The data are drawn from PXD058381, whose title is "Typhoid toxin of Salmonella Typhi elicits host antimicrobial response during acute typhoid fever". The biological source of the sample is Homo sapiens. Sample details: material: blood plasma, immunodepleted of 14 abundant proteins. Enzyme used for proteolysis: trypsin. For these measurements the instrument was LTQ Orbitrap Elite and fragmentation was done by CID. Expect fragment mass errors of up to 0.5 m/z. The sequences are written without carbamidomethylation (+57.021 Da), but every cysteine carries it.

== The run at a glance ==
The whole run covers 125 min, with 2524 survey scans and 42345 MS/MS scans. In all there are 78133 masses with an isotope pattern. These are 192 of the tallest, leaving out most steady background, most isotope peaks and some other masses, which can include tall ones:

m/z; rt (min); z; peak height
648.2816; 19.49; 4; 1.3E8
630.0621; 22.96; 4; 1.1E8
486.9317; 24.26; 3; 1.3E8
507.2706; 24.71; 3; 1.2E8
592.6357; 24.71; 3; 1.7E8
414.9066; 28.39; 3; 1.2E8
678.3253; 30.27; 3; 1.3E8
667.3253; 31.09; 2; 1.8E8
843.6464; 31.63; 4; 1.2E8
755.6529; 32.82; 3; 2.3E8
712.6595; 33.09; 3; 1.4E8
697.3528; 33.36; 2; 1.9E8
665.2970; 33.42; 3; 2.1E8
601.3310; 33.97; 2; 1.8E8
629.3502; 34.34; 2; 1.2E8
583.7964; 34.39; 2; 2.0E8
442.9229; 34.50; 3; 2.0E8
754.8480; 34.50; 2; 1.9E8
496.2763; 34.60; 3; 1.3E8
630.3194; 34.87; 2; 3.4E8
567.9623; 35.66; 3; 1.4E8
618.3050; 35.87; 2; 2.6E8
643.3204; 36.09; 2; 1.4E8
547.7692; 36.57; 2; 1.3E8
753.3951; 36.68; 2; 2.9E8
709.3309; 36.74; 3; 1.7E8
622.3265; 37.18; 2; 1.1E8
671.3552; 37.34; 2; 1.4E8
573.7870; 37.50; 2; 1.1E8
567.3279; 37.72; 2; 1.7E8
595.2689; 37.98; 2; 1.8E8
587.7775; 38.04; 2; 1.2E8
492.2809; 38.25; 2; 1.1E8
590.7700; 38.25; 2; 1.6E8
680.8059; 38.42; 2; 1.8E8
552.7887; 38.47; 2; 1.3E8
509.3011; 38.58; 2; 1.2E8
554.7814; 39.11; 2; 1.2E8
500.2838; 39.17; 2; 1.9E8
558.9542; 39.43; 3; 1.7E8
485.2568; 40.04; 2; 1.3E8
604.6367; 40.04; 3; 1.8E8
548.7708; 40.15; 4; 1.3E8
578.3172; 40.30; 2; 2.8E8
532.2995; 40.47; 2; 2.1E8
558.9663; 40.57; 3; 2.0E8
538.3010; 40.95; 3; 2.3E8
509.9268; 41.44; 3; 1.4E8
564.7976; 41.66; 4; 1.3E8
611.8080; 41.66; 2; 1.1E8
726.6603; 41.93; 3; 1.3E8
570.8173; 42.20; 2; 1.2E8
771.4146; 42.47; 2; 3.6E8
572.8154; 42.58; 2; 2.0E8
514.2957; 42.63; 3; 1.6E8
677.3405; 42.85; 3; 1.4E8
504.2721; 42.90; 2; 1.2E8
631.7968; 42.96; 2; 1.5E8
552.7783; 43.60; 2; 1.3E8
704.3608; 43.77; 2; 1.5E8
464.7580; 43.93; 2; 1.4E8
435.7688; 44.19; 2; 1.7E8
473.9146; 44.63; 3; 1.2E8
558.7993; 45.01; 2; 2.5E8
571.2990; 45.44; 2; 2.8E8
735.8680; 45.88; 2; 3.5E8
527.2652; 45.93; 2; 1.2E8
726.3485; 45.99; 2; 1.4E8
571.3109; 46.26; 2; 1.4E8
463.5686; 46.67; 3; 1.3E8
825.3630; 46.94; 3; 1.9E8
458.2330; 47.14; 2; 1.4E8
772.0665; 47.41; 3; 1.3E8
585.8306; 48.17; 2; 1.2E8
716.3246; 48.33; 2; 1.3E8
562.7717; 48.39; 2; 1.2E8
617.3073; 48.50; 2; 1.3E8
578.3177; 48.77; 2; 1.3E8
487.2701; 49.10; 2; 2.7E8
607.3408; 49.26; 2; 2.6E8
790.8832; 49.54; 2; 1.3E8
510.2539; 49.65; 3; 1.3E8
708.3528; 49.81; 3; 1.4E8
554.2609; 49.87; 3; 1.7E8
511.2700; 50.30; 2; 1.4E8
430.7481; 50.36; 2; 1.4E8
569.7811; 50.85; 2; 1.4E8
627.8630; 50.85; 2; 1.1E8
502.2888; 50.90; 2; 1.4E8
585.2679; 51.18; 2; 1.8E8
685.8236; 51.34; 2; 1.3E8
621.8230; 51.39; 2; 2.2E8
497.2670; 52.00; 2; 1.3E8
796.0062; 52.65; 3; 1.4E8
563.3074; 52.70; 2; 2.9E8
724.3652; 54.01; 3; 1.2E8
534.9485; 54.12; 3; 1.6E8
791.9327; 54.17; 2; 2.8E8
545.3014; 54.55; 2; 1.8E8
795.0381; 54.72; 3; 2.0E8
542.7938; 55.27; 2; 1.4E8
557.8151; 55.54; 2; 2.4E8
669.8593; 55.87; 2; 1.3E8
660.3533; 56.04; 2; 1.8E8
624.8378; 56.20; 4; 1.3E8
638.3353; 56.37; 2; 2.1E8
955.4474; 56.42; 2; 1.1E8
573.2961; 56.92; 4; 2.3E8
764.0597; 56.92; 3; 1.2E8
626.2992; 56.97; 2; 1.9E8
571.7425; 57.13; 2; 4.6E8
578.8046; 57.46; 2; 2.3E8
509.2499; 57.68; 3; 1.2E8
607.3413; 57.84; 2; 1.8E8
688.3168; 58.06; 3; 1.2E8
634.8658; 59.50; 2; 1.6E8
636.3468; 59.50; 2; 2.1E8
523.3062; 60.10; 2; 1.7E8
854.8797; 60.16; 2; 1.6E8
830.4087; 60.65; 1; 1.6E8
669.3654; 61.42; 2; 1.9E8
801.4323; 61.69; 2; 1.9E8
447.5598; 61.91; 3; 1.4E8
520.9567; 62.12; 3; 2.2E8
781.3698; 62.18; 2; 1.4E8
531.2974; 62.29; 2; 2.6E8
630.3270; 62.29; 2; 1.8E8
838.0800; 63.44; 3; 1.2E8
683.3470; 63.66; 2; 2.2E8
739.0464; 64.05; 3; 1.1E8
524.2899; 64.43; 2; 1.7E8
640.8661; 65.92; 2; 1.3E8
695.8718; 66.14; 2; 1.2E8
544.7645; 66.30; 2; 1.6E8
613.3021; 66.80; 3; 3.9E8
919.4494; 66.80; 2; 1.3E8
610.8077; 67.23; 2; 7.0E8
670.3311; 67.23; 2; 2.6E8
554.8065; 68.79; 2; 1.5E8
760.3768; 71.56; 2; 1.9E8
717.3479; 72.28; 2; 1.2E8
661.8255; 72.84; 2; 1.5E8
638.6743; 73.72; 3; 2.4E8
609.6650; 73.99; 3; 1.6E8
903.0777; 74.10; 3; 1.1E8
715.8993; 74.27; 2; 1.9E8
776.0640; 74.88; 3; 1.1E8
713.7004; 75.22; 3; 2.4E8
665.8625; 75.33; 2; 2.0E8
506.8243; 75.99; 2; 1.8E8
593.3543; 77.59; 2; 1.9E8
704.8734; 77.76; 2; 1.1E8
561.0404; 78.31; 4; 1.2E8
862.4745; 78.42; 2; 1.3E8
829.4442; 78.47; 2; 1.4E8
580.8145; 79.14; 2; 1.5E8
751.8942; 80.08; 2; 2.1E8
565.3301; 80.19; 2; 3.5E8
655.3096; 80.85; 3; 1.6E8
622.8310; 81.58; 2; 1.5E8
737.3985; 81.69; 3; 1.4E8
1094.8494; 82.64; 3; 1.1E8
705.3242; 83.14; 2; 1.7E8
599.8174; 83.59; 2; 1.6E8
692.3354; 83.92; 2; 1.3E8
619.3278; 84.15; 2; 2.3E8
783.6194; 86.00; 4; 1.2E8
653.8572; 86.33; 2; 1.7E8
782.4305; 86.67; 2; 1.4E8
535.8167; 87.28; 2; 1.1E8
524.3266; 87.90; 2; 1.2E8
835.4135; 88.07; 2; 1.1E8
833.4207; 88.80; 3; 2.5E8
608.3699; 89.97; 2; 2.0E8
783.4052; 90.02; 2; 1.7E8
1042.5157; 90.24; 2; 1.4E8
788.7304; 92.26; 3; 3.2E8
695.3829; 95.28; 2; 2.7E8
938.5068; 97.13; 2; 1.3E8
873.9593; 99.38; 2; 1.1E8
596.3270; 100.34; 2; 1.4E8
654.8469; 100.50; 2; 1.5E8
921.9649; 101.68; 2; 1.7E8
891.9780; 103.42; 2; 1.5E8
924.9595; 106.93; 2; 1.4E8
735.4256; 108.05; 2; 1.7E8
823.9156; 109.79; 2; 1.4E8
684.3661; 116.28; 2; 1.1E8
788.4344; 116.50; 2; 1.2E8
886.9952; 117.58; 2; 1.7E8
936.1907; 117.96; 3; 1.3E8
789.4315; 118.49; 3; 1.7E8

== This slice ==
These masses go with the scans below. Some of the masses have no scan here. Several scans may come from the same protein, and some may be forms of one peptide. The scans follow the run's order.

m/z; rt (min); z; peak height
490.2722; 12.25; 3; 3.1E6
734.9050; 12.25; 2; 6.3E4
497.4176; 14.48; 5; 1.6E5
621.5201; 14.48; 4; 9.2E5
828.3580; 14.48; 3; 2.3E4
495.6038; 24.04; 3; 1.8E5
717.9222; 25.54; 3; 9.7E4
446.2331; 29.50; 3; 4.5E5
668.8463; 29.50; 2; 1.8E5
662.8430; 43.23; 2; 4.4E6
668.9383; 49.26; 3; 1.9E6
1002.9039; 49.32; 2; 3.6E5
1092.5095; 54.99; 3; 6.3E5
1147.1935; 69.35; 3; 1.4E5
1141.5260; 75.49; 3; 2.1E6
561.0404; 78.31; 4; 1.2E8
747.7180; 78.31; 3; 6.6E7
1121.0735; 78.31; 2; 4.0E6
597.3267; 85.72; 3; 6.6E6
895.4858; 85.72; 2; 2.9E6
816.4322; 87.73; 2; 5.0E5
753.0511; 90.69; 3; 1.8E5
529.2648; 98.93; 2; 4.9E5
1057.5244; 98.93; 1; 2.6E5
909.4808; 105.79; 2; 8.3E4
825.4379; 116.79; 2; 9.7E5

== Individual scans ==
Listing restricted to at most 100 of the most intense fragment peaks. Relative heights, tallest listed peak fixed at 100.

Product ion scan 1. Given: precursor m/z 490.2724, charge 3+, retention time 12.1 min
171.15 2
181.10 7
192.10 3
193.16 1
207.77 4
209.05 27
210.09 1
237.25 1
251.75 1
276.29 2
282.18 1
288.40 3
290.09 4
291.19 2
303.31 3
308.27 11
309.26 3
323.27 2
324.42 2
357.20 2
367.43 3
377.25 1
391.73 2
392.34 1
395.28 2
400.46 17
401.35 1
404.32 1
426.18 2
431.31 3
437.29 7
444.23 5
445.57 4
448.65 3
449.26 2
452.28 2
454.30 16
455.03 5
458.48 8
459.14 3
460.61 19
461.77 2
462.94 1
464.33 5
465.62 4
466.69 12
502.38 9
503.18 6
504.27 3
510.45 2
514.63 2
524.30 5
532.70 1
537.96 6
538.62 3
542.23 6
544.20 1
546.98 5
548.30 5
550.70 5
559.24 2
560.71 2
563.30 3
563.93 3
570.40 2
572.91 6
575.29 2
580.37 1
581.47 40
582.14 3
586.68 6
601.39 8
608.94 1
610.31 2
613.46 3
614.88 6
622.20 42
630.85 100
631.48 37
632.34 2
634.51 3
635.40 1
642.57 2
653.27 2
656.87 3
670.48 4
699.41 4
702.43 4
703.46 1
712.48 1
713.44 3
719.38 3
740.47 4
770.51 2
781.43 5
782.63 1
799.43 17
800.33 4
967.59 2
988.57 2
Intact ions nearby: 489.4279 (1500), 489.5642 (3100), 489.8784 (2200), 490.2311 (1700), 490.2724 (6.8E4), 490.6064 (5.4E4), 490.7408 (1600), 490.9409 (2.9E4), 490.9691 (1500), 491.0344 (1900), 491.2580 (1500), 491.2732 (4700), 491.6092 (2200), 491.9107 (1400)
Rank 1: AHVSFKPTVAQQR [0.99]
Assignments: y2 303.31, y3 431.31, y4 502.38, y5 601.39, y6 702.43, y7 799.43, y7++ 400.46, y8++ 464.33, y9++ 537.96, y10++ 581.47, y11++ 630.85, y12++ 699.41, y12+++ 466.69, b2 209.05, b3 308.27, b4 395.28, b5 542.23, b6 670.48, b9 967.59, y12-H2O+++ 460.61, b5-H2O 524.30, a2 181.10, y6 13C 703.46, y7 13C 800.33

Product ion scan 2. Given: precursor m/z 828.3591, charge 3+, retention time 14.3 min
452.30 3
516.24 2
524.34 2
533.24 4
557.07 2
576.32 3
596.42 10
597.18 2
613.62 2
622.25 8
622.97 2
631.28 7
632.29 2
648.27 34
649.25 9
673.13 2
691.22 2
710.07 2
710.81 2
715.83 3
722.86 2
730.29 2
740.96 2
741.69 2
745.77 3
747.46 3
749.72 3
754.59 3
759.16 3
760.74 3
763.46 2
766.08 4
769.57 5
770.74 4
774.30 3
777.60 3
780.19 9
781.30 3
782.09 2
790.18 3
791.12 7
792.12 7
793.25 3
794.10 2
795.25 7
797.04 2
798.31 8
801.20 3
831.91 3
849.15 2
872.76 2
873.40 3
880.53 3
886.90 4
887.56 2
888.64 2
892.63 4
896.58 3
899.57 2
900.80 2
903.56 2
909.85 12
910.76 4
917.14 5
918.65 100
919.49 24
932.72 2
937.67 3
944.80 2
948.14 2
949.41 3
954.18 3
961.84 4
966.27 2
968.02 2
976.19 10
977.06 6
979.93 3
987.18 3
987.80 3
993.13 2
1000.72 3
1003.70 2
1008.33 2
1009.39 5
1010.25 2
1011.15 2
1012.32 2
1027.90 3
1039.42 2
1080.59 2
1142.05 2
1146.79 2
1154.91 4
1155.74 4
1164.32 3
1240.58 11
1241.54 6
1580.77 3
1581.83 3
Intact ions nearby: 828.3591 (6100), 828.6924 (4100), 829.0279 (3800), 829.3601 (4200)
Rank 1: RCTDDVRPQDCYHGAGEQYR [0.99]
Assignments: y7 780.19, y9 1080.59, y10 1240.58, y13 1580.77, y15++ 918.65, y16++ 976.19, b4 533.24, b5 648.27, b6 747.46, b7 903.56, b17++ 1009.39, b4-NH3 516.24, b5-NH3 631.28, b6-NH3 730.29, y15-NH3++ or y15-H2O++ 909.85, b5-NH3 13C 632.29, b5 13C 649.25, y7 13C 781.30, y10 13C 1241.54

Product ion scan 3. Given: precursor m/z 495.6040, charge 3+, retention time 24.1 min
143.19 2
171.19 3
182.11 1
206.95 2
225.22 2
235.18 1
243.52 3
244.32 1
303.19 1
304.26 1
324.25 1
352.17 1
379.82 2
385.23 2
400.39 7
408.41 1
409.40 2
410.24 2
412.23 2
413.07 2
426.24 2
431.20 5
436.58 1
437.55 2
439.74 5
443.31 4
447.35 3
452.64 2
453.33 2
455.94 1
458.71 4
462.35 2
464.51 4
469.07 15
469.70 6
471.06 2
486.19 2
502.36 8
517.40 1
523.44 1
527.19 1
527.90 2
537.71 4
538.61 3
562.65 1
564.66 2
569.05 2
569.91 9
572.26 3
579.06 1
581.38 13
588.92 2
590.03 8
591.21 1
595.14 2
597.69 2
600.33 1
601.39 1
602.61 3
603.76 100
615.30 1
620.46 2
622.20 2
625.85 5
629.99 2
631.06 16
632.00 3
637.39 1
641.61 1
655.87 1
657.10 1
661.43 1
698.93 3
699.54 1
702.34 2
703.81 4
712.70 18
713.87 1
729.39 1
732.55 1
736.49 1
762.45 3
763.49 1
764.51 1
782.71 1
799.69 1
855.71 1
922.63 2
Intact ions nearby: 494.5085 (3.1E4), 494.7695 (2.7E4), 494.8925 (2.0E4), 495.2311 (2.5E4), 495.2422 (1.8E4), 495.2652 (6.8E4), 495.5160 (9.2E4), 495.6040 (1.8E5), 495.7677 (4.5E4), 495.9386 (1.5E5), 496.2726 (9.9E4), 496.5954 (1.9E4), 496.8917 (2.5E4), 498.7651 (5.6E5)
Against scan 1, the neutral mass is about 15.99 Da heavier. Recurring here: scan 1's y3, y4, y7++, y8++, y9++, y10++ and y11++. Moved by the same mass: scan 1's b2 to 225.22.
Rank 1: AH[Oxidation]VSFKPTVAQQR [0.70]; anything else [0.30]
Assignments: y3 431.20, y4 502.36, y7++ 400.39, y8++ 464.51, y9++ 537.71, y10++ 581.38, y11++ 631.06, b2 225.22, b10++ 527.90

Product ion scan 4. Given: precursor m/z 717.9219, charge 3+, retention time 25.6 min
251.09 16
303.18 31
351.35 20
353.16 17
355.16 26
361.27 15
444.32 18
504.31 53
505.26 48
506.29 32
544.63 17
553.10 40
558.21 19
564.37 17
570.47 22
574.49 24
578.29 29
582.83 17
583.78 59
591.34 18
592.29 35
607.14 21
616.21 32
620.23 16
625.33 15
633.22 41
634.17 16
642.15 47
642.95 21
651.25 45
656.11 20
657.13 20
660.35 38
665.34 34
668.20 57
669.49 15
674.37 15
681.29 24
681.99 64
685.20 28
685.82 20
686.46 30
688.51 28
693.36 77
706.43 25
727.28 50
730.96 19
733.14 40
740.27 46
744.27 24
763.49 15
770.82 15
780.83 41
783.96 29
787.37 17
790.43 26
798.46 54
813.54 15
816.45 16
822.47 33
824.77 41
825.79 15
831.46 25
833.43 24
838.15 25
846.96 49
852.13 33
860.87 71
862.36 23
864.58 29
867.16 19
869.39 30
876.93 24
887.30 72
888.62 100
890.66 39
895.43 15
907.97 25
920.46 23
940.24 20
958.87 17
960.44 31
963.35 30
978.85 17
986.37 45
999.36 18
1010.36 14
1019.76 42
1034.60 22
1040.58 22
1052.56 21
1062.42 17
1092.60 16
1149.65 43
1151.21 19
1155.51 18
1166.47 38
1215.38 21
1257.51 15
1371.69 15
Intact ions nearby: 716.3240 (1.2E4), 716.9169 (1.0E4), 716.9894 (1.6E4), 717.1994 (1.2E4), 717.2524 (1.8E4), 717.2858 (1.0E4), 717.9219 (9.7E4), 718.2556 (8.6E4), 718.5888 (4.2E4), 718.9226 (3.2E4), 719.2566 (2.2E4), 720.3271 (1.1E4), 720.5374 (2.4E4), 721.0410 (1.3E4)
Rank 1: CCYDGACVNN[Deamidated]DETCEQR [0.75]; CCYDGACVN[Deamidated]NDETCEQR [0.25]
The peaks do not settle the modification site.
Assignments for the leading candidate: y2 303.18, y4 592.29, y5 693.36, y6 822.47, y8 1052.56, y9 1166.47, y9++ 583.78, y10++ 633.22, b6 727.28, b7 887.30, b8 986.37, b10 1215.38, b13++ 780.83, b14++ 860.87

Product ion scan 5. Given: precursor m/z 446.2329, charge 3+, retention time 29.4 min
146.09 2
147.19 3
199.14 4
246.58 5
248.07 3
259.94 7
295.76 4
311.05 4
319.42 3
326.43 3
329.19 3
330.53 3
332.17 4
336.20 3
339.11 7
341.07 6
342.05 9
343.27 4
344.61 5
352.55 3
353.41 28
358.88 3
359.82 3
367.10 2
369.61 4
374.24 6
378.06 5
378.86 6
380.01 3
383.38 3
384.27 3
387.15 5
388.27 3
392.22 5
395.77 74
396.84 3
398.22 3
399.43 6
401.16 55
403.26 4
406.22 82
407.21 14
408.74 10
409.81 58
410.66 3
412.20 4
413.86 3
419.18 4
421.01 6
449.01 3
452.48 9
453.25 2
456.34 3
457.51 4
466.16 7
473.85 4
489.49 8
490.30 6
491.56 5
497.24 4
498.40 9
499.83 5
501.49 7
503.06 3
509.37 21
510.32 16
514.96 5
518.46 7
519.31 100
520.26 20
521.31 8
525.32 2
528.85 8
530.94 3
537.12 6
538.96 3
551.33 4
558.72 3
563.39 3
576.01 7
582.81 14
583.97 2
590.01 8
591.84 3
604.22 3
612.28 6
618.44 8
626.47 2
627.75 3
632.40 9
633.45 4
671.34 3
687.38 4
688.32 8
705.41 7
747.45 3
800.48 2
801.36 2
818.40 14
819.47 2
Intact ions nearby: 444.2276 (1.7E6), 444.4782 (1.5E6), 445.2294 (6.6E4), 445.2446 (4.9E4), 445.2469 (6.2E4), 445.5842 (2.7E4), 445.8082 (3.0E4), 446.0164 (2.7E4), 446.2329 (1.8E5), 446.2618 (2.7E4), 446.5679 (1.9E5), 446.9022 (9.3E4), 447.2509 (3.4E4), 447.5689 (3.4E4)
Rank 1: TW[Dioxidation]RNDLISATK [0.85]; anything else [0.15]
Assignments: y1 147.19, y2 248.07, y4 406.22, y5 519.31, y6 632.40, y7 747.45, y9++ 509.37, b5++ 353.41, b6 818.40, b6++ 409.81, b6-H2O++ or b6-NH3++ 401.16, y4 13C 407.21, y5 13C 520.26, y6 13C 633.45, b6 13C 819.47

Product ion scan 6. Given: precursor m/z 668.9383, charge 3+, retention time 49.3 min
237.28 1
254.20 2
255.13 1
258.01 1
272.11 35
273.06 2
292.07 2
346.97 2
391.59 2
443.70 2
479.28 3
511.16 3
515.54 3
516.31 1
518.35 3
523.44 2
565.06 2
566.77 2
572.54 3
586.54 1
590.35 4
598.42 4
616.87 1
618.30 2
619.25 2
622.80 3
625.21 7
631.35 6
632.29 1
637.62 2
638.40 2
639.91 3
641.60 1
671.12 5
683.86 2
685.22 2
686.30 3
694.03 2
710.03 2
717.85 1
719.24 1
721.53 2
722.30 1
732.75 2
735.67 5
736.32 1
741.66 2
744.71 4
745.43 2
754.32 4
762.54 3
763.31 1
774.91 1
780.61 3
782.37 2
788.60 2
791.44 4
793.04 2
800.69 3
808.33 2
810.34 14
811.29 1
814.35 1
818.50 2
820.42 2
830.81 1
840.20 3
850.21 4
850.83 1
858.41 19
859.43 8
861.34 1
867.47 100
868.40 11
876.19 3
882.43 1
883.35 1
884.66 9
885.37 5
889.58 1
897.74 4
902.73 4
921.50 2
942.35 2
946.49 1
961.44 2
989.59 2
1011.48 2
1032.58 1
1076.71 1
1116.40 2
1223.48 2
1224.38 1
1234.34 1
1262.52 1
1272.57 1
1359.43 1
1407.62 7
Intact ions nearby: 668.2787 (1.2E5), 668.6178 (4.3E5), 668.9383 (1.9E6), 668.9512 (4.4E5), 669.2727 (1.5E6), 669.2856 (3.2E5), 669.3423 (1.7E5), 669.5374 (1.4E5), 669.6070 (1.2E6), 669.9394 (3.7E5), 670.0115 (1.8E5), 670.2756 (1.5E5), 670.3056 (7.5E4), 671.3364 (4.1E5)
Rank 1: NPDGDSHGPWCYTMDPR [0.99]
Assignments: y2 272.11, y4 518.35, y14++ 840.20, y15++ 897.74, b11 1223.48, b15++ 867.47, y2-H2O 254.20, b15-H2O++ 858.41, b11 13C 1224.38

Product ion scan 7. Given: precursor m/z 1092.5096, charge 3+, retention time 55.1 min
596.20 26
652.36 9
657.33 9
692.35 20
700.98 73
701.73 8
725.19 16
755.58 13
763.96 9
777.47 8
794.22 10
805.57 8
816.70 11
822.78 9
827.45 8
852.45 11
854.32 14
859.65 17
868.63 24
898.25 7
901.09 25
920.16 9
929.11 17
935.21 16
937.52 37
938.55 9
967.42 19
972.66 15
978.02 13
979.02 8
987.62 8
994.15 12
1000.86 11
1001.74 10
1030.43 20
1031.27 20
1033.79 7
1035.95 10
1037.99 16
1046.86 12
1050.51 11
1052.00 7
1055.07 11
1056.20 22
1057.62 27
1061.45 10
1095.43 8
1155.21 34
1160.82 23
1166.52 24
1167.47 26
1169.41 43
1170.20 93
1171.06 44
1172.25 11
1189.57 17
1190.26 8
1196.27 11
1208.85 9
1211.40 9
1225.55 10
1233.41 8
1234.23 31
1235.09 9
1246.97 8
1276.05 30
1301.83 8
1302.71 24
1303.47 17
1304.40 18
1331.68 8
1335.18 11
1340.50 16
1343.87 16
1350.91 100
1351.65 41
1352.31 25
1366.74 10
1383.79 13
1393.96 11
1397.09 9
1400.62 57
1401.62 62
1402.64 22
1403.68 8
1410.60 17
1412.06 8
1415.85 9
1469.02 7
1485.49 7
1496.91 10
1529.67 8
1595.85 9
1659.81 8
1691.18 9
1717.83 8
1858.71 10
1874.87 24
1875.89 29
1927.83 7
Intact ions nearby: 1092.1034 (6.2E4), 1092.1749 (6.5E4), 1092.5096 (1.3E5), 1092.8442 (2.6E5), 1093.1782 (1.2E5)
Rank 1: WSAETPHKPQFTFTSEPHAQLEENFCR isolated at M+1 [0.70]; WSAETPHKPQ[Deamidated]FTFTSEPHAQLEENFCR [0.15]; anything else [0.15]
Assignments for the leading candidate: y4 596.20, y5 725.19, y6 854.32, y7 967.42, y8 1095.43, y9 1166.52, y11 1400.62, y11++ 700.98, y12 1529.67, y14 1717.83, y14++ 859.65, y19++ 1169.41, y20++ 1233.41, y22++ 1350.91, y22+++ 901.09, y23++ 1401.62, b8 937.52, b12 1410.60, b16 1874.87, b18++ 1055.07, b21++ 1211.40, b22++ 1276.05, b24++ 1397.09, b8 13C 938.55, b16 13C 1875.89

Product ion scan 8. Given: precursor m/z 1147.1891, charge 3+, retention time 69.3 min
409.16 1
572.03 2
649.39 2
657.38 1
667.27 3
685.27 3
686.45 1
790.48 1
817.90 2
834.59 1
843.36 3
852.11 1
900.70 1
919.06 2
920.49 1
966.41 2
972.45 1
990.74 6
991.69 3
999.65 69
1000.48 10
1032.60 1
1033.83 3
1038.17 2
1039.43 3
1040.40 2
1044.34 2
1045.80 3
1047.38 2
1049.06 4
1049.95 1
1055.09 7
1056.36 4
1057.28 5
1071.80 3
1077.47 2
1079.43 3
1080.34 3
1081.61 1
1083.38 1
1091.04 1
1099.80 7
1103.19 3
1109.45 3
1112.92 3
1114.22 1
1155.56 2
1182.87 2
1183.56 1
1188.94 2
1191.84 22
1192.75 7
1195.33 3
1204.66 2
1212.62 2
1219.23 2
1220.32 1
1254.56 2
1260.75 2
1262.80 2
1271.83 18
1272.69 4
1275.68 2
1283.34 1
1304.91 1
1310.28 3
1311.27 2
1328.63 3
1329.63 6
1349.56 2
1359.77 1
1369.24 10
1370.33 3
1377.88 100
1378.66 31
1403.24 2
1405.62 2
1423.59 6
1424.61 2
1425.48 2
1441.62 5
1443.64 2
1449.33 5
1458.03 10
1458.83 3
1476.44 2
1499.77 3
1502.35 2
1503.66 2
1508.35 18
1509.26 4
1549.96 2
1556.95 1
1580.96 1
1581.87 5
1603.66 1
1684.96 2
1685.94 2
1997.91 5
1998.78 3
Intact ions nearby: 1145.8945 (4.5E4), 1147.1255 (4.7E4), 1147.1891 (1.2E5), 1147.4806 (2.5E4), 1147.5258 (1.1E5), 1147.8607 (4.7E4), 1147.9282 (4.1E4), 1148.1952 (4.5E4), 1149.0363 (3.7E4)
Rank 1: IYM[Oxidation]TCPDCPSSIPTDSSN[Deamidated]HQVLEAATESLAK [0.70]; IYM[Oxidation]TCPDCPSSIPTDSSNHQ[Deamidated]VLEAATESLAK [0.15]; IYM[Oxidation]TCPDCPSSIPTDSSNHQVLEAATESLAK isolated at M+1 [0.10]
Assignments for the leading candidate: y16++ 843.36, y19++ 999.65, y23++ 1191.84, y24++ 1271.83, y25++ 1329.63, y26++ 1377.88, y27++ 1458.03, y28++ 1508.35, b5 685.27, b8 1057.28, b11 1328.63, b12 1441.62, y26-H2O++ 1369.24, y27-H2O++ 1449.33, y28-H2O++ 1499.77, b8-H2O 1039.43, b12-H2O 1423.59, b5 13C 686.45, b8-H2O 13C 1040.40, b12-H2O 13C 1424.61

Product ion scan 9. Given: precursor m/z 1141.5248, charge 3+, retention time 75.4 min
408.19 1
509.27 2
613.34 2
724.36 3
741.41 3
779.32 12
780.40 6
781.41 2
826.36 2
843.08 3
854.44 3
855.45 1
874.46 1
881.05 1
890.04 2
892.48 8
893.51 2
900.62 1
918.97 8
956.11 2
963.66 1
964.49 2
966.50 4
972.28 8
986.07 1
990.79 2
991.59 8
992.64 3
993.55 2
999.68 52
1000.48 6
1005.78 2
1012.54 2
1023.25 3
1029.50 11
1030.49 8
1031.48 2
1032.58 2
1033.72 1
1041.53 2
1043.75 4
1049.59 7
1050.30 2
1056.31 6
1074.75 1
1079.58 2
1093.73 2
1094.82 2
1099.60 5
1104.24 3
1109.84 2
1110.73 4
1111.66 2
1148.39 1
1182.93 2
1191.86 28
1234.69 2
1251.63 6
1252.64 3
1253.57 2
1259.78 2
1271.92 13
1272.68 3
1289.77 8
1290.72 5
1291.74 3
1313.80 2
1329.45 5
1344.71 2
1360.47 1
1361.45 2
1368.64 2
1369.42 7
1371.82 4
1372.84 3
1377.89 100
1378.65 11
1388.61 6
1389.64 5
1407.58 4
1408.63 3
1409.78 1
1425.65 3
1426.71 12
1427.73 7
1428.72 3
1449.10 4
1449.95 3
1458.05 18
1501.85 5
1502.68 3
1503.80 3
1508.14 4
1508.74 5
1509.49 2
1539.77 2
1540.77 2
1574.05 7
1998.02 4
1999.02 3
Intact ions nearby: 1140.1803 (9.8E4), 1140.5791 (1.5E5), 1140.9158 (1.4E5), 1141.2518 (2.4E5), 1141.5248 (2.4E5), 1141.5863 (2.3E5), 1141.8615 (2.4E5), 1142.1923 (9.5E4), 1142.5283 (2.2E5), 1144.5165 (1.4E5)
Rank 1: IYMTCPDCPSSIPTDSSNHQVLEAATESLAK [0.99]
Assignments: y16++ 843.08, y19 1998.02, y19++ 999.68, y20++ 1056.31, y21++ 1099.60, y23++ 1191.86, y24++ 1271.92, y25++ 1329.45, y26++ 1377.89, y27++ 1458.05, y27+++ 972.28, y28++ 1508.14, y29++ 1574.05, b12 1425.65, b12-H2O 1407.58, b12-H2O 13C 1408.63, y19 13C 1999.02

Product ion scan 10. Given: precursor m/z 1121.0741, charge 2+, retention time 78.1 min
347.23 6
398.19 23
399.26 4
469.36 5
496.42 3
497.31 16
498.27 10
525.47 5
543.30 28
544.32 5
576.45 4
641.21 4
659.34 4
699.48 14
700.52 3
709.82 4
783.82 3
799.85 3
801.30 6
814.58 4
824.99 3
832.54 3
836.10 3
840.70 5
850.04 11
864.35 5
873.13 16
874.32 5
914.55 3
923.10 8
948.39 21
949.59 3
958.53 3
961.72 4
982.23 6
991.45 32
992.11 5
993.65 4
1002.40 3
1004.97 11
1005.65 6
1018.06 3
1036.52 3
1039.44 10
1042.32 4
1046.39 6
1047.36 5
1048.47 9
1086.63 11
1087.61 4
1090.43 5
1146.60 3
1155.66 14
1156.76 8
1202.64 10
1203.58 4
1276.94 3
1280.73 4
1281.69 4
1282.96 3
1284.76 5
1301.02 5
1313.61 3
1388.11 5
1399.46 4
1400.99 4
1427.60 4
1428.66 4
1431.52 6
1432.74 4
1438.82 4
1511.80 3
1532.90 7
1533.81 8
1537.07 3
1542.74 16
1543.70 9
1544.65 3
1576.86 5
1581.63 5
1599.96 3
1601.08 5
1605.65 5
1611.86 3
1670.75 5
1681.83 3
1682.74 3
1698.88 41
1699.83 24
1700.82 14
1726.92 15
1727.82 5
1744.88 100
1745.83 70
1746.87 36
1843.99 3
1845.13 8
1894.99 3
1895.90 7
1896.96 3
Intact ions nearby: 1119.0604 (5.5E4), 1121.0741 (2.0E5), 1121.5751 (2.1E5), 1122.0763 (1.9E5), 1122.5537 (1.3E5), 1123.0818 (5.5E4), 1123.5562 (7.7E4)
Rank 1: FLHVPDTFEGHFDGVPVISK [0.99]
Assignments: y3 347.23, y5 543.30, y7 699.48, y8 814.58, y9 961.72, y11 1155.66, y12 1284.76, y14 1532.90, y16 1744.88, y16++ 873.13, y17 1843.99, y18++ 991.45, b3 398.19, b4 497.31, b9 1086.63, b11 1280.73, b12 1427.60, b13 1542.74, b15 1698.88, b15++ 850.04, b17 1894.99, y5-H2O 525.47, y16-H2O 1726.92, b5-H2O 576.45, a4 469.36, b3 13C 399.26, y5 13C 544.32, y7 13C 700.52, b9 13C 1087.61, y11 13C 1156.76, b12 13C 1428.66, y14 13C 1533.81, b13 13C 1543.70, b15 13C 1699.83, y16 13C 1745.83

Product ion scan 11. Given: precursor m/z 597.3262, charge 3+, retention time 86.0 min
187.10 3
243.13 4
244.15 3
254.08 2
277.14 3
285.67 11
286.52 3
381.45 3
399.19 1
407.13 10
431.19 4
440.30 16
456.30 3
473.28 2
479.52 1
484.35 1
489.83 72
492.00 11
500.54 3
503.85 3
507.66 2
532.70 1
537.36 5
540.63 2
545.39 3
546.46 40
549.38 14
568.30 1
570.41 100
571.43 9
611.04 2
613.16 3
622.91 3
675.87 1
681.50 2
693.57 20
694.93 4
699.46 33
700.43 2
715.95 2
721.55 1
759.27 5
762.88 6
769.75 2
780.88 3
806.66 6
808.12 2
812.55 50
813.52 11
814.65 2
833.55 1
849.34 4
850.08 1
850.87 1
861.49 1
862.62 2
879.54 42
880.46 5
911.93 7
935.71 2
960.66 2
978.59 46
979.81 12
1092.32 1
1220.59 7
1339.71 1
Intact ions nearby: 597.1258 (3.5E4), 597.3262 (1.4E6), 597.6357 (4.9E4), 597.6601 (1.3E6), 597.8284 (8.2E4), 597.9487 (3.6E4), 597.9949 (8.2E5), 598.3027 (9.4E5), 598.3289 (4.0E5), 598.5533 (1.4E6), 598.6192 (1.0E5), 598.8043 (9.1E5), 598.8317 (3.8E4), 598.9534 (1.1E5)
Rank 1: HLEVDVWVIEPQGLR [0.99]
Assignments: y5 570.41, y5++ 285.67, y6 699.46, y7 812.55, y7++ 407.13, y9++ 549.38, b6 693.57, b7 879.54, b7++ 440.30, b8 978.59, b8++ 489.83, b9++ 546.46, b10 1220.59, b10++ 611.04, y6-H2O 681.50, b8-H2O 960.66, b9-H2O++ 537.36, y5 13C 571.43, y6 13C 700.43, y7 13C 813.52, b7 13C 880.46

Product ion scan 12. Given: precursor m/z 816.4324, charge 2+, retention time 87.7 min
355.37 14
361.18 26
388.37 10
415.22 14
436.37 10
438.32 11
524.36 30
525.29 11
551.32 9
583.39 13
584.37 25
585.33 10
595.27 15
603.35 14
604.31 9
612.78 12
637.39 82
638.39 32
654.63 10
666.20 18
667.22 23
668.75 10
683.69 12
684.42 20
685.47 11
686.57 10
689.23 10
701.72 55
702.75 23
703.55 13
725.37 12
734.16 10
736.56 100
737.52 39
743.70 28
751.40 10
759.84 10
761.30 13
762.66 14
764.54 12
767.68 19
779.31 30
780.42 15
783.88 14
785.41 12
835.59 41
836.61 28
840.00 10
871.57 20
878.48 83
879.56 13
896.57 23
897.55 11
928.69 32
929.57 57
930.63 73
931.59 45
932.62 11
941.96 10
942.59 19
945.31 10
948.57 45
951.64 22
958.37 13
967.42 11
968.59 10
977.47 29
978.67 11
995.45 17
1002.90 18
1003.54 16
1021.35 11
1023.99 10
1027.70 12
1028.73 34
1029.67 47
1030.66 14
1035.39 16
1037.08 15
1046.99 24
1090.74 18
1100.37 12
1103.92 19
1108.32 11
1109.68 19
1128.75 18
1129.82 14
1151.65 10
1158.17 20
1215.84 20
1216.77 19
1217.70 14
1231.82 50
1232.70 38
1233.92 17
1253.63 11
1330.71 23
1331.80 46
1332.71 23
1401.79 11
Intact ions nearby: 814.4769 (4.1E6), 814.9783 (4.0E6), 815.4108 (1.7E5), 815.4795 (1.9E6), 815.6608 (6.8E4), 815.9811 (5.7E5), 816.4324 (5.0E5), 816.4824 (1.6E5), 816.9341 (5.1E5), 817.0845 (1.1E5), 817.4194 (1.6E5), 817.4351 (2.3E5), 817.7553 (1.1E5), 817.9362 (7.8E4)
Rank 1: ETAVD[Dehydrated]GELVVLYDVK [0.65]; ETAVDGE[Dehydrated]LVVLYDVK [0.20]; anything else [0.15]
The peaks do not settle the modification site.
Assignments for the leading candidate: y3 361.18, y4 524.36, y5 637.39, y6 736.56, y7 835.59, y8 948.57, y11 1231.82, y12 1330.71, y13 1401.79, y13++ 701.72, b7 684.42, b9 896.57, b10 995.45, b9-H2O 878.48, b10-H2O 977.47, b11-H2O 1090.74, b12-H2O 1253.63, y12++ or b7-H2O 666.20, y4 13C 525.29, y5 13C 638.39, b7 13C 685.47, y6 13C 737.52, y7 13C 836.61, b9-H2O 13C 879.56, b9 13C 897.55, y11 13C 1232.70

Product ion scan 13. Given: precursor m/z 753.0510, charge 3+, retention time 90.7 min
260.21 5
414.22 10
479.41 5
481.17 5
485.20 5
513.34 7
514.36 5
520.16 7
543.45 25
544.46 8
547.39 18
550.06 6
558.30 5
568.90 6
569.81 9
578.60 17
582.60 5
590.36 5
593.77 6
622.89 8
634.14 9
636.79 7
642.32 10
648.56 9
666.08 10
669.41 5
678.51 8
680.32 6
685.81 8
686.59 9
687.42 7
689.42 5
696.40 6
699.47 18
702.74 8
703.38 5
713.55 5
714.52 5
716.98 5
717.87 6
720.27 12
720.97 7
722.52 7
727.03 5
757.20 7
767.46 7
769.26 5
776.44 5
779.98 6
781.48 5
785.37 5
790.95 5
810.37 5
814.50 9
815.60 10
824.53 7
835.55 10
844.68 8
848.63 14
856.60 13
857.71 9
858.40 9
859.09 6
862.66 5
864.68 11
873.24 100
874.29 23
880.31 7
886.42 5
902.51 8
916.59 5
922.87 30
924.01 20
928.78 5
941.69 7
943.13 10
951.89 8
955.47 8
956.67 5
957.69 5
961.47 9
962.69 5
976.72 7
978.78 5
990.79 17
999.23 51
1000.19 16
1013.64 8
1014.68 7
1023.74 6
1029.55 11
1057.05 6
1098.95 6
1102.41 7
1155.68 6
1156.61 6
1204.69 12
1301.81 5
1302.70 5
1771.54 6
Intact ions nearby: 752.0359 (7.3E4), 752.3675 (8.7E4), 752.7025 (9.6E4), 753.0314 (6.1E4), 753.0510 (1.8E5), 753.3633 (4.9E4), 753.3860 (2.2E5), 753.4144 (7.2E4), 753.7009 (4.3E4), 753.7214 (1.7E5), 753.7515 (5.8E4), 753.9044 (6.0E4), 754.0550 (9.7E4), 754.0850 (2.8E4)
Compared with scan 10, this peptide measures about 16.00 Da heavier. Shared peaks include that scan's y5, y7, y8, y9, y11 and y16++. Shifted by that mass, divided by the ion's charge: that scan's b3 to 414.22, b4 to 513.34, b9 to 1102.41, b15++ to 858.40, y18++ to 999.23.
Rank 1: FLH[Oxidation]VPDTFEGHFDGVPVISK [0.85]; anything else [0.15]
Assignments: y5 543.45, y6 642.32, y7 699.47, y8 814.50, y9 961.47, y11 1155.68, y11++ 578.60, y15++ 824.53, y16++ 873.24, y17++ 922.87, y18++ 999.23, b3 414.22, b4 513.34, b9 1102.41, b12++ 722.52, b13++ 779.98, b15++ 858.40, y15-H2O++ 815.60, b8-H2O 955.47, y5 13C 544.46

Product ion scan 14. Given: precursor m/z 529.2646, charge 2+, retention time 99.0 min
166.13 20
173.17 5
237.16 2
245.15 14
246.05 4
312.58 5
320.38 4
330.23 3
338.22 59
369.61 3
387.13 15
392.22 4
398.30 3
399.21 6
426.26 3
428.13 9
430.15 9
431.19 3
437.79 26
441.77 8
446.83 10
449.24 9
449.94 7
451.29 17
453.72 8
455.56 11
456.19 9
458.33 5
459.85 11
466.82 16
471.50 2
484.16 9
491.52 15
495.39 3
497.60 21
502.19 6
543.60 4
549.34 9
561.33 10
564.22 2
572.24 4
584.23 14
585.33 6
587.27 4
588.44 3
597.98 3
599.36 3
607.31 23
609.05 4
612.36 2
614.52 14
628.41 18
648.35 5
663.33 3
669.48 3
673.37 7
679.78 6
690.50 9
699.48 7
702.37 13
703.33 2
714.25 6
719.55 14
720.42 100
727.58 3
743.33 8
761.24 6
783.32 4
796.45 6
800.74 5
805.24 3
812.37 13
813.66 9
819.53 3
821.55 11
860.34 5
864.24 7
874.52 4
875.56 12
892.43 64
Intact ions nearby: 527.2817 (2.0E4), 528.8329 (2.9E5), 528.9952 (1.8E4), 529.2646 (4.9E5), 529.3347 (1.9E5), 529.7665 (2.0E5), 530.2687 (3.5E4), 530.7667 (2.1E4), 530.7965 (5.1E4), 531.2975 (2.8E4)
Rank 1: ENSLYLTAF [0.99]
Assignments: y1 166.13, y2 237.16, y3 338.22, y4 451.29, b5 607.31, b6 720.42, b7 821.55, b8 892.43, y7-H2O 796.45, b4-H2O 426.26, b6-H2O 702.37, b8-H2O 874.52

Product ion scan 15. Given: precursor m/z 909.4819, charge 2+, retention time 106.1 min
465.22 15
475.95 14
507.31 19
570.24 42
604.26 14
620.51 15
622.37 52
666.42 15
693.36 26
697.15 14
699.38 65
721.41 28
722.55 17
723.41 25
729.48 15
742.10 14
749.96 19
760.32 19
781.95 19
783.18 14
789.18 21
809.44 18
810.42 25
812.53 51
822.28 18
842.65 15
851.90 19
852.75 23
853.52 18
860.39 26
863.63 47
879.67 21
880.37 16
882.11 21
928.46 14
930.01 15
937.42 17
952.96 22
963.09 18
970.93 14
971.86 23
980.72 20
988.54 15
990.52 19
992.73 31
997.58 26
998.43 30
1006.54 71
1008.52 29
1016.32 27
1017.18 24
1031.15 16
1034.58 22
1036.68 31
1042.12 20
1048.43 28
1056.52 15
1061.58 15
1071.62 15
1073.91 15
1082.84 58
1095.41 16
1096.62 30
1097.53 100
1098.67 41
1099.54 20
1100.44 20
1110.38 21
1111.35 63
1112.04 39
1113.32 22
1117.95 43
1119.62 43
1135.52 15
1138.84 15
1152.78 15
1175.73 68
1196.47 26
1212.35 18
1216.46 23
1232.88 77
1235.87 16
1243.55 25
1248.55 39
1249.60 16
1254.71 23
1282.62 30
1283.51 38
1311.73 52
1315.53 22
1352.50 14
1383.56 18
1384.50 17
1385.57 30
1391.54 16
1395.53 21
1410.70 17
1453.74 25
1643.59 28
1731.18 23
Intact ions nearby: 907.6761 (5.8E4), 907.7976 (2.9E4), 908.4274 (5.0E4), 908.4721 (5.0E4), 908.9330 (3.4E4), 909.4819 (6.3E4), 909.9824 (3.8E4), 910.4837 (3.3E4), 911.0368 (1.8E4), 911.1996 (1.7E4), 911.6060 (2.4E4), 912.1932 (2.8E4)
Compared with scan 11, this peptide measures about 27.99 Da heavier. The peaks in common include that scan's y5, y6 and y7. Moved by the same mass: scan 11's b6 to 721.41, b8 to 1006.54, b10 to 1248.55.
Rank 1: [Formyl]-HLEVDVWVIEPQGLR [0.75]; anything else [0.25]
Assignments: y5 570.24, y6 699.38, y7 812.53, y9 1097.53, y11 1311.73, y12 1410.70, b4 507.31, b5 622.37, b6 721.41, b8 1006.54, b9 1119.62, b10 1248.55, b5-H2O 604.26, b8-H2O 988.54, a6 693.36, b6 13C 722.55, y9 13C 1098.67, b10 13C 1249.60

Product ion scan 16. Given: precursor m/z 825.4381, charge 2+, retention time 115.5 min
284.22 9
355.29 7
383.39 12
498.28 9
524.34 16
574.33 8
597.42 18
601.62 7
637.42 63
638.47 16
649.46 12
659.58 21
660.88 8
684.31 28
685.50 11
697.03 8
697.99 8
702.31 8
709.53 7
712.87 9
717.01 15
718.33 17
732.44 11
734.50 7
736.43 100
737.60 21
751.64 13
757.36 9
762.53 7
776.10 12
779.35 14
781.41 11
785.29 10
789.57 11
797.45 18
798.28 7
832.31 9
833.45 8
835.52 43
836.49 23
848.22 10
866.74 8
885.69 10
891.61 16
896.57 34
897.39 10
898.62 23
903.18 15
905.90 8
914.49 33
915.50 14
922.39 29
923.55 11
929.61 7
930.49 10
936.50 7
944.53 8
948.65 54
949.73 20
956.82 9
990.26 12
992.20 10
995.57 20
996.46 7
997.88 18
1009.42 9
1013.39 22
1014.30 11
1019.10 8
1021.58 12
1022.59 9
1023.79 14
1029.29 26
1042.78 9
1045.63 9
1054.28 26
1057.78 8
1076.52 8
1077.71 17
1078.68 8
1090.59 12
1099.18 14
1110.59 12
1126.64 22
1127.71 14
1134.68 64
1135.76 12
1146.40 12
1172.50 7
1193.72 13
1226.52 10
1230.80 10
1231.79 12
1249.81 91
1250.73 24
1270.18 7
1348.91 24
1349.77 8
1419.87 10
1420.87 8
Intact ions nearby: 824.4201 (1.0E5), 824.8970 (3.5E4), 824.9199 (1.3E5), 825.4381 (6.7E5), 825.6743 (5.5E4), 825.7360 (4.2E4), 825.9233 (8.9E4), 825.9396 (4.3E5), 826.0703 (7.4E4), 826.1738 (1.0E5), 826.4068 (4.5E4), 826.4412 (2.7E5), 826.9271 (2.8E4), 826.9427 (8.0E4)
Rank 1: ETAVDGELVVLYDVK [0.99]
Assignments: y4 524.34, y5 637.42, y6 736.43, y7 835.52, y8 948.65, y9 1077.71, y10 1134.68, y11 1249.81, y12 1348.91, y13 1419.87, b7 702.31, b9 914.49, b11 1126.64, b3-H2O 284.22, b5-H2O 498.28, b7-H2O 684.31, b8-H2O 797.45, b9-H2O 896.57, b10-H2O 995.57, y5 13C 638.47, b7-H2O 13C 685.50, y6 13C 737.60, b8-H2O 13C 798.28, y7 13C 836.49, b9-H2O 13C 897.39, b9 13C 915.50, y8 13C 949.73, b10-H2O 13C 996.46, y9 13C 1078.68, b11 13C 1127.71, y10 13C 1135.76, y11 13C 1250.73, y12 13C 1349.77, y13 13C 1420.87

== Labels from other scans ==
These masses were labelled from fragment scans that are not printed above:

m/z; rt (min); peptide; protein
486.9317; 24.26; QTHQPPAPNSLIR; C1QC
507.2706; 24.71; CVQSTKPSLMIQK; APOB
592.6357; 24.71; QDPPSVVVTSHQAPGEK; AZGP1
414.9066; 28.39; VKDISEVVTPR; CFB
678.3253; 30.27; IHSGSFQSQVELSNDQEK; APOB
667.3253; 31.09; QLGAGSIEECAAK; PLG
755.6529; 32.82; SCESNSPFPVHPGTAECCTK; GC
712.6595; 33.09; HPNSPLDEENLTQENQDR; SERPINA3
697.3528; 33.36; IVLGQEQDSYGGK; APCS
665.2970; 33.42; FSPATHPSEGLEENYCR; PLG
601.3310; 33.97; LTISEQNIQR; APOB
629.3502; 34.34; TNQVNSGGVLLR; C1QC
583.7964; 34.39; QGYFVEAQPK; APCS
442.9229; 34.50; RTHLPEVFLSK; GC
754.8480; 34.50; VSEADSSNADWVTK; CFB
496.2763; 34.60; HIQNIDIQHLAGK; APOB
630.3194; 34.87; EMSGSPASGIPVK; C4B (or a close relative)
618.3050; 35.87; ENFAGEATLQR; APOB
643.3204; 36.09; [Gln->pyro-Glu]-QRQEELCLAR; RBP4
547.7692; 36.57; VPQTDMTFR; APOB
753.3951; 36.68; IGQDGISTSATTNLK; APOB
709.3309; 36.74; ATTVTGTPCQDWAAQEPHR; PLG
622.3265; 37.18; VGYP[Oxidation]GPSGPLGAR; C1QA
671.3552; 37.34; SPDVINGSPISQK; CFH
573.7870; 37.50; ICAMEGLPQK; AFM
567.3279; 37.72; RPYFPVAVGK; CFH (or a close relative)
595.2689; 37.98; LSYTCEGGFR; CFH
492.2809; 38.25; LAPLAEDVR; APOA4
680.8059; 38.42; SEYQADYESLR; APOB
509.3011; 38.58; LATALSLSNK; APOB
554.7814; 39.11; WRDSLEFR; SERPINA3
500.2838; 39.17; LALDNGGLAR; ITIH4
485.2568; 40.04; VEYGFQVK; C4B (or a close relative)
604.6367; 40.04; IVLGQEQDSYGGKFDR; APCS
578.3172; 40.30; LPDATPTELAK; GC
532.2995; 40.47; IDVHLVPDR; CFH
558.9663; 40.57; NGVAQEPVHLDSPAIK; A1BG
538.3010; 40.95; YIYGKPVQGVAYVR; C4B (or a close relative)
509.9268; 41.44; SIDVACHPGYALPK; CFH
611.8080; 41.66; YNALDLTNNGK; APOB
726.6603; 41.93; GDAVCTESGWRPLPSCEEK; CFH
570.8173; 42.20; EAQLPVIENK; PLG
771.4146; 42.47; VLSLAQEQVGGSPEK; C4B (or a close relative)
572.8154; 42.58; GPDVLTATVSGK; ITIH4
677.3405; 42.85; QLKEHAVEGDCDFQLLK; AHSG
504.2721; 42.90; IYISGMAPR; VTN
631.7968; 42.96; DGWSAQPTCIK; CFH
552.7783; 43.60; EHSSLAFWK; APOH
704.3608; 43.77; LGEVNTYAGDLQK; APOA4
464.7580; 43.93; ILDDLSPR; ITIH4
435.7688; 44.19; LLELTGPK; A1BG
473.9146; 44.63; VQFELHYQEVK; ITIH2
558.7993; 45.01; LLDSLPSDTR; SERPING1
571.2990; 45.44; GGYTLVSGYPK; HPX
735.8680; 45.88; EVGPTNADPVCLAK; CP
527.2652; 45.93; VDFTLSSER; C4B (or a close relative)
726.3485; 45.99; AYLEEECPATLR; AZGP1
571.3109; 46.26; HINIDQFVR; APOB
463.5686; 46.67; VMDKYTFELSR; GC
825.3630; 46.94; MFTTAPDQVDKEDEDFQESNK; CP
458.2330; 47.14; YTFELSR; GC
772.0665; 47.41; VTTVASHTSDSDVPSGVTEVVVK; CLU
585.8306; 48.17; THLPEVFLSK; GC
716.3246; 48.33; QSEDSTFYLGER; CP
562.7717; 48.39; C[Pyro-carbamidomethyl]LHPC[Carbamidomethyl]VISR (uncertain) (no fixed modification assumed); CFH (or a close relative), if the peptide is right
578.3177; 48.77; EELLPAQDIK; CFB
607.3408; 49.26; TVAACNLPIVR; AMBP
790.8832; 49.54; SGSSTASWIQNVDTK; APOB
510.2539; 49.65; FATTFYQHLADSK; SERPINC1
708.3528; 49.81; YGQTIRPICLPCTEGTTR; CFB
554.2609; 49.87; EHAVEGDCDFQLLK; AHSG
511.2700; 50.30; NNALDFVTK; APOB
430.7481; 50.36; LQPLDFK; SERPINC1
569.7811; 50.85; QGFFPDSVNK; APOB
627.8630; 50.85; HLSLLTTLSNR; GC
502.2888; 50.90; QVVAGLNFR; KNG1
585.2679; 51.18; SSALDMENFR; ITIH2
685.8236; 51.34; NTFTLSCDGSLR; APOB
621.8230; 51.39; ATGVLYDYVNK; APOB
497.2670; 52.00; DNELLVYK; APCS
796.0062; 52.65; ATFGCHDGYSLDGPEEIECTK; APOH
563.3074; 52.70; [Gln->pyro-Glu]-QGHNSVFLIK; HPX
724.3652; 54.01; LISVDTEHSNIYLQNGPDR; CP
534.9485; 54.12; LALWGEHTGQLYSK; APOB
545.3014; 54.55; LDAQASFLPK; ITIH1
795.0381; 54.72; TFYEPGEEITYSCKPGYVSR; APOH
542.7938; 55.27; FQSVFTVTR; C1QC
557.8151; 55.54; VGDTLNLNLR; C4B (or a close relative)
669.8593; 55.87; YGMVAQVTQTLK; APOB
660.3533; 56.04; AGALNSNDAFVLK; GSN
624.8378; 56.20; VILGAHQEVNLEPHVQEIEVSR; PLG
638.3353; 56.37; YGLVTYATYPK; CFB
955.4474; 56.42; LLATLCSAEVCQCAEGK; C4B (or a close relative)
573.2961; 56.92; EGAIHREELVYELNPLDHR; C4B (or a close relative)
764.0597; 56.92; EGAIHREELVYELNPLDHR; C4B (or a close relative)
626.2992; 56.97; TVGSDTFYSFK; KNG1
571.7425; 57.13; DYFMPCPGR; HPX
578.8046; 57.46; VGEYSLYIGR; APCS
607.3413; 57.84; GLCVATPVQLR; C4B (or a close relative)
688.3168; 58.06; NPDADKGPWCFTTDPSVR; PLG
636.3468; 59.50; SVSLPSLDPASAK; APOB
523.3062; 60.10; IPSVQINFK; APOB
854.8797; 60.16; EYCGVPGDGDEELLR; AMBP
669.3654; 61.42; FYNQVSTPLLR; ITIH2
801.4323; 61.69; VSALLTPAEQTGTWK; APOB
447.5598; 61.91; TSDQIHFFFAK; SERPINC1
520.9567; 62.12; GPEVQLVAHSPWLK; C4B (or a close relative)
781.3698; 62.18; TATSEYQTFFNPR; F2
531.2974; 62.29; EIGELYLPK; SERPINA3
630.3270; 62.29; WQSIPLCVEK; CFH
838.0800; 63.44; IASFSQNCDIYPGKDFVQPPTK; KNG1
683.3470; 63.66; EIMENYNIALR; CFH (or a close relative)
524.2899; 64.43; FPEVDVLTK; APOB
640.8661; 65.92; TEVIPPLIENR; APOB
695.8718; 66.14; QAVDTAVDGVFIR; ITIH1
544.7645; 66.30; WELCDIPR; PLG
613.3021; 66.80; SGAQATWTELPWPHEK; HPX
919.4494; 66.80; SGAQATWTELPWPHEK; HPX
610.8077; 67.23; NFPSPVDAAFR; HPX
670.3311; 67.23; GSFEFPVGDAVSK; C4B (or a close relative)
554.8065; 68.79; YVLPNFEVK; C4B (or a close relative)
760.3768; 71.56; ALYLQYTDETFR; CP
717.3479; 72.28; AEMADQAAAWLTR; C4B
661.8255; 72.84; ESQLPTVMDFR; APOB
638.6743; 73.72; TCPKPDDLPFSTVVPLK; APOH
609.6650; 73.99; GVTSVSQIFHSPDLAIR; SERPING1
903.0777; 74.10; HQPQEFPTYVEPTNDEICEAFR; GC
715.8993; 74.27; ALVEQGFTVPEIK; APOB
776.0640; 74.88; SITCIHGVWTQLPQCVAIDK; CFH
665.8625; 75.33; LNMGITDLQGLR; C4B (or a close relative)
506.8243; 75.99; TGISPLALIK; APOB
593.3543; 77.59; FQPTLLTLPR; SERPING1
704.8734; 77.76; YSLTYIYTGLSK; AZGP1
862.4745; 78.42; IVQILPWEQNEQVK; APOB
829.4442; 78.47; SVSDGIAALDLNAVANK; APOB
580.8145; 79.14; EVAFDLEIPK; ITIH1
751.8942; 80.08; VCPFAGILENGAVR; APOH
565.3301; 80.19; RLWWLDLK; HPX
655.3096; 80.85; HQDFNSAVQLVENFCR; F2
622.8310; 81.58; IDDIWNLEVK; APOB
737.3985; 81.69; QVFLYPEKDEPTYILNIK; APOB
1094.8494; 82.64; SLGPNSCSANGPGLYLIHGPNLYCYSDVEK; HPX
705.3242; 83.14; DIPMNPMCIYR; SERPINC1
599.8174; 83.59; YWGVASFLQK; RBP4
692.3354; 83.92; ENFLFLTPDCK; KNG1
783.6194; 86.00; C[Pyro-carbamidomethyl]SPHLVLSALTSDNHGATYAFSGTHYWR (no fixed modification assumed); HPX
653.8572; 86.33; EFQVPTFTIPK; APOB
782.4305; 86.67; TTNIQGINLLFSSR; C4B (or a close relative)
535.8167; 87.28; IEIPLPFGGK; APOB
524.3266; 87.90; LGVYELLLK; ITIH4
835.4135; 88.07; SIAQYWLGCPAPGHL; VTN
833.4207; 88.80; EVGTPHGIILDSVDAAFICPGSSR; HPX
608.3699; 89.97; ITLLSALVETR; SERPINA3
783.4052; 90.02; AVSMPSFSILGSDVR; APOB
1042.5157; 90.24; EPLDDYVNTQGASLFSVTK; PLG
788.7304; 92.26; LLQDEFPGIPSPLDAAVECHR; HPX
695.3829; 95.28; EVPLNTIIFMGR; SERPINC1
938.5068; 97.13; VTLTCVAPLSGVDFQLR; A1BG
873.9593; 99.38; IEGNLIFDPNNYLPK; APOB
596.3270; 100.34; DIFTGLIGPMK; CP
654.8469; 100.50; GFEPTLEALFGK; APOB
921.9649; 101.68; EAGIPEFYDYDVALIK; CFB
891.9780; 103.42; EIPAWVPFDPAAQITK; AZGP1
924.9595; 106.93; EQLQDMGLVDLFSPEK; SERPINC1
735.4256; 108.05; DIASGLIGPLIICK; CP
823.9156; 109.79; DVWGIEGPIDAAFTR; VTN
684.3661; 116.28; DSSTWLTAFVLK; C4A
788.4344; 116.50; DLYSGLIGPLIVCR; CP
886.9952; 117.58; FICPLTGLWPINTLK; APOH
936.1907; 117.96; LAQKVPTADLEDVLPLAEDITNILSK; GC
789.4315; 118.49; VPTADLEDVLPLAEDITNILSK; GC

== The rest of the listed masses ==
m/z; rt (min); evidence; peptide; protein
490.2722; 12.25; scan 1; AHVSFKPTVAQQR; ITIH2
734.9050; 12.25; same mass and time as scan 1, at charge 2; AHVSFKPTVAQQR; ITIH2
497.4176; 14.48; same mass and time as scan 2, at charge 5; RCTDDVRPQDCYHGAGEQYR; MST1 (or a close relative)
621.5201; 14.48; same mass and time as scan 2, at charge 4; RCTDDVRPQDCYHGAGEQYR; MST1 (or a close relative)
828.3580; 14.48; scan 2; RCTDDVRPQDCYHGAGEQYR; MST1 (or a close relative)
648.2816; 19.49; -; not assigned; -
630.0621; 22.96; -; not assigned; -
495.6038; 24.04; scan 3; AH[Oxidation]VSFKPTVAQQR (uncertain); ITIH2, if the peptide is right
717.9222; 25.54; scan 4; CCYDGACVNN[Deamidated]DETCEQR (site uncertain); C5
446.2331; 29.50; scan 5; TW[Dioxidation]RNDLISATK; ITIH2
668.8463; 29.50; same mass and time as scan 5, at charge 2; TW[Dioxidation]RNDLISATK; ITIH2
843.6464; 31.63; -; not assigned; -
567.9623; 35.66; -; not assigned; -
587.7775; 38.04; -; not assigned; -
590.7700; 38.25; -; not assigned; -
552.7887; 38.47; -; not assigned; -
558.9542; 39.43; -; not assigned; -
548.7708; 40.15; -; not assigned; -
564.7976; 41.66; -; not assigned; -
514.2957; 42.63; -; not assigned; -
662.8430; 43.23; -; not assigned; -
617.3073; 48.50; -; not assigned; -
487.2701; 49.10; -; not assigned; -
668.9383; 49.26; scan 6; NPDGDSHGPWCYTMDPR; MST1
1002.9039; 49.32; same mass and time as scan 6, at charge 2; NPDGDSHGPWCYTMDPR; MST1
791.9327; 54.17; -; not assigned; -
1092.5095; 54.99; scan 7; WSAETPHKPQFTFTSEPHAQLEENFCR isolated at M+1 (modification uncertain); MST1
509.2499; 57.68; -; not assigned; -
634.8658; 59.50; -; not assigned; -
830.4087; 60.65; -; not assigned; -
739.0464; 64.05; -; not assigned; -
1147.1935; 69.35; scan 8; IYM[Oxidation]TCPDCPSSIPTDSSN[Deamidated]HQVLEAATESLAK (modification uncertain); FETUB
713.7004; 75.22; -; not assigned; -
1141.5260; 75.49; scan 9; IYMTCPDCPSSIPTDSSNHQVLEAATESLAK; FETUB
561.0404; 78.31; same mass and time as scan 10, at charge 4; FLHVPDTFEGHFDGVPVISK; ITIH2
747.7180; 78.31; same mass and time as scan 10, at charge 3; FLHVPDTFEGHFDGVPVISK; ITIH2
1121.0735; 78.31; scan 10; FLHVPDTFEGHFDGVPVISK; ITIH2
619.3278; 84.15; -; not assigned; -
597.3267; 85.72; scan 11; HLEVDVWVIEPQGLR; ITIH2
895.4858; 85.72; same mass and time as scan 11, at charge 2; HLEVDVWVIEPQGLR; ITIH2
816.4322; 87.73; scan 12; ETAVD[Dehydrated]GELVVLYDVK (site uncertain); ITIH2
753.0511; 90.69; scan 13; FLH[Oxidation]VPDTFEGHFDGVPVISK; ITIH2
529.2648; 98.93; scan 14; ENSLYLTAF; C5
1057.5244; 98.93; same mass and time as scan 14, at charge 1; ENSLYLTAF; C5
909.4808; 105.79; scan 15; [Formyl]-HLEVDVWVIEPQGLR (uncertain); ITIH2, if the peptide is right
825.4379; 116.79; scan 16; ETAVDGELVVLYDVK; ITIH2

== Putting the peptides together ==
- Scans 1, 5, 10, 11, 12, 13 and 16: 5 peptides of Inter-alpha-trypsin inhibitor heavy chain H2 (ITIH2, P19823). These scans cover residues 208-242, 247-259, 266-280 and 357-367 of its 946 residues. Scans 3 and 15 may belong here too.
- Scans 2, 6 and 7: 3 peptides of Hepatocyte growth factor-like protein (MST1, P26927). These scans cover residues 360-379 and 394-437 of its 711 residues. 1 of the peptides could also come from a close relative.
- Scans 4 and 14: 2 peptides of Complement C5 (C5, P01031). These scans cover residues 698-714 and 1139-1147 of its 1676 residues.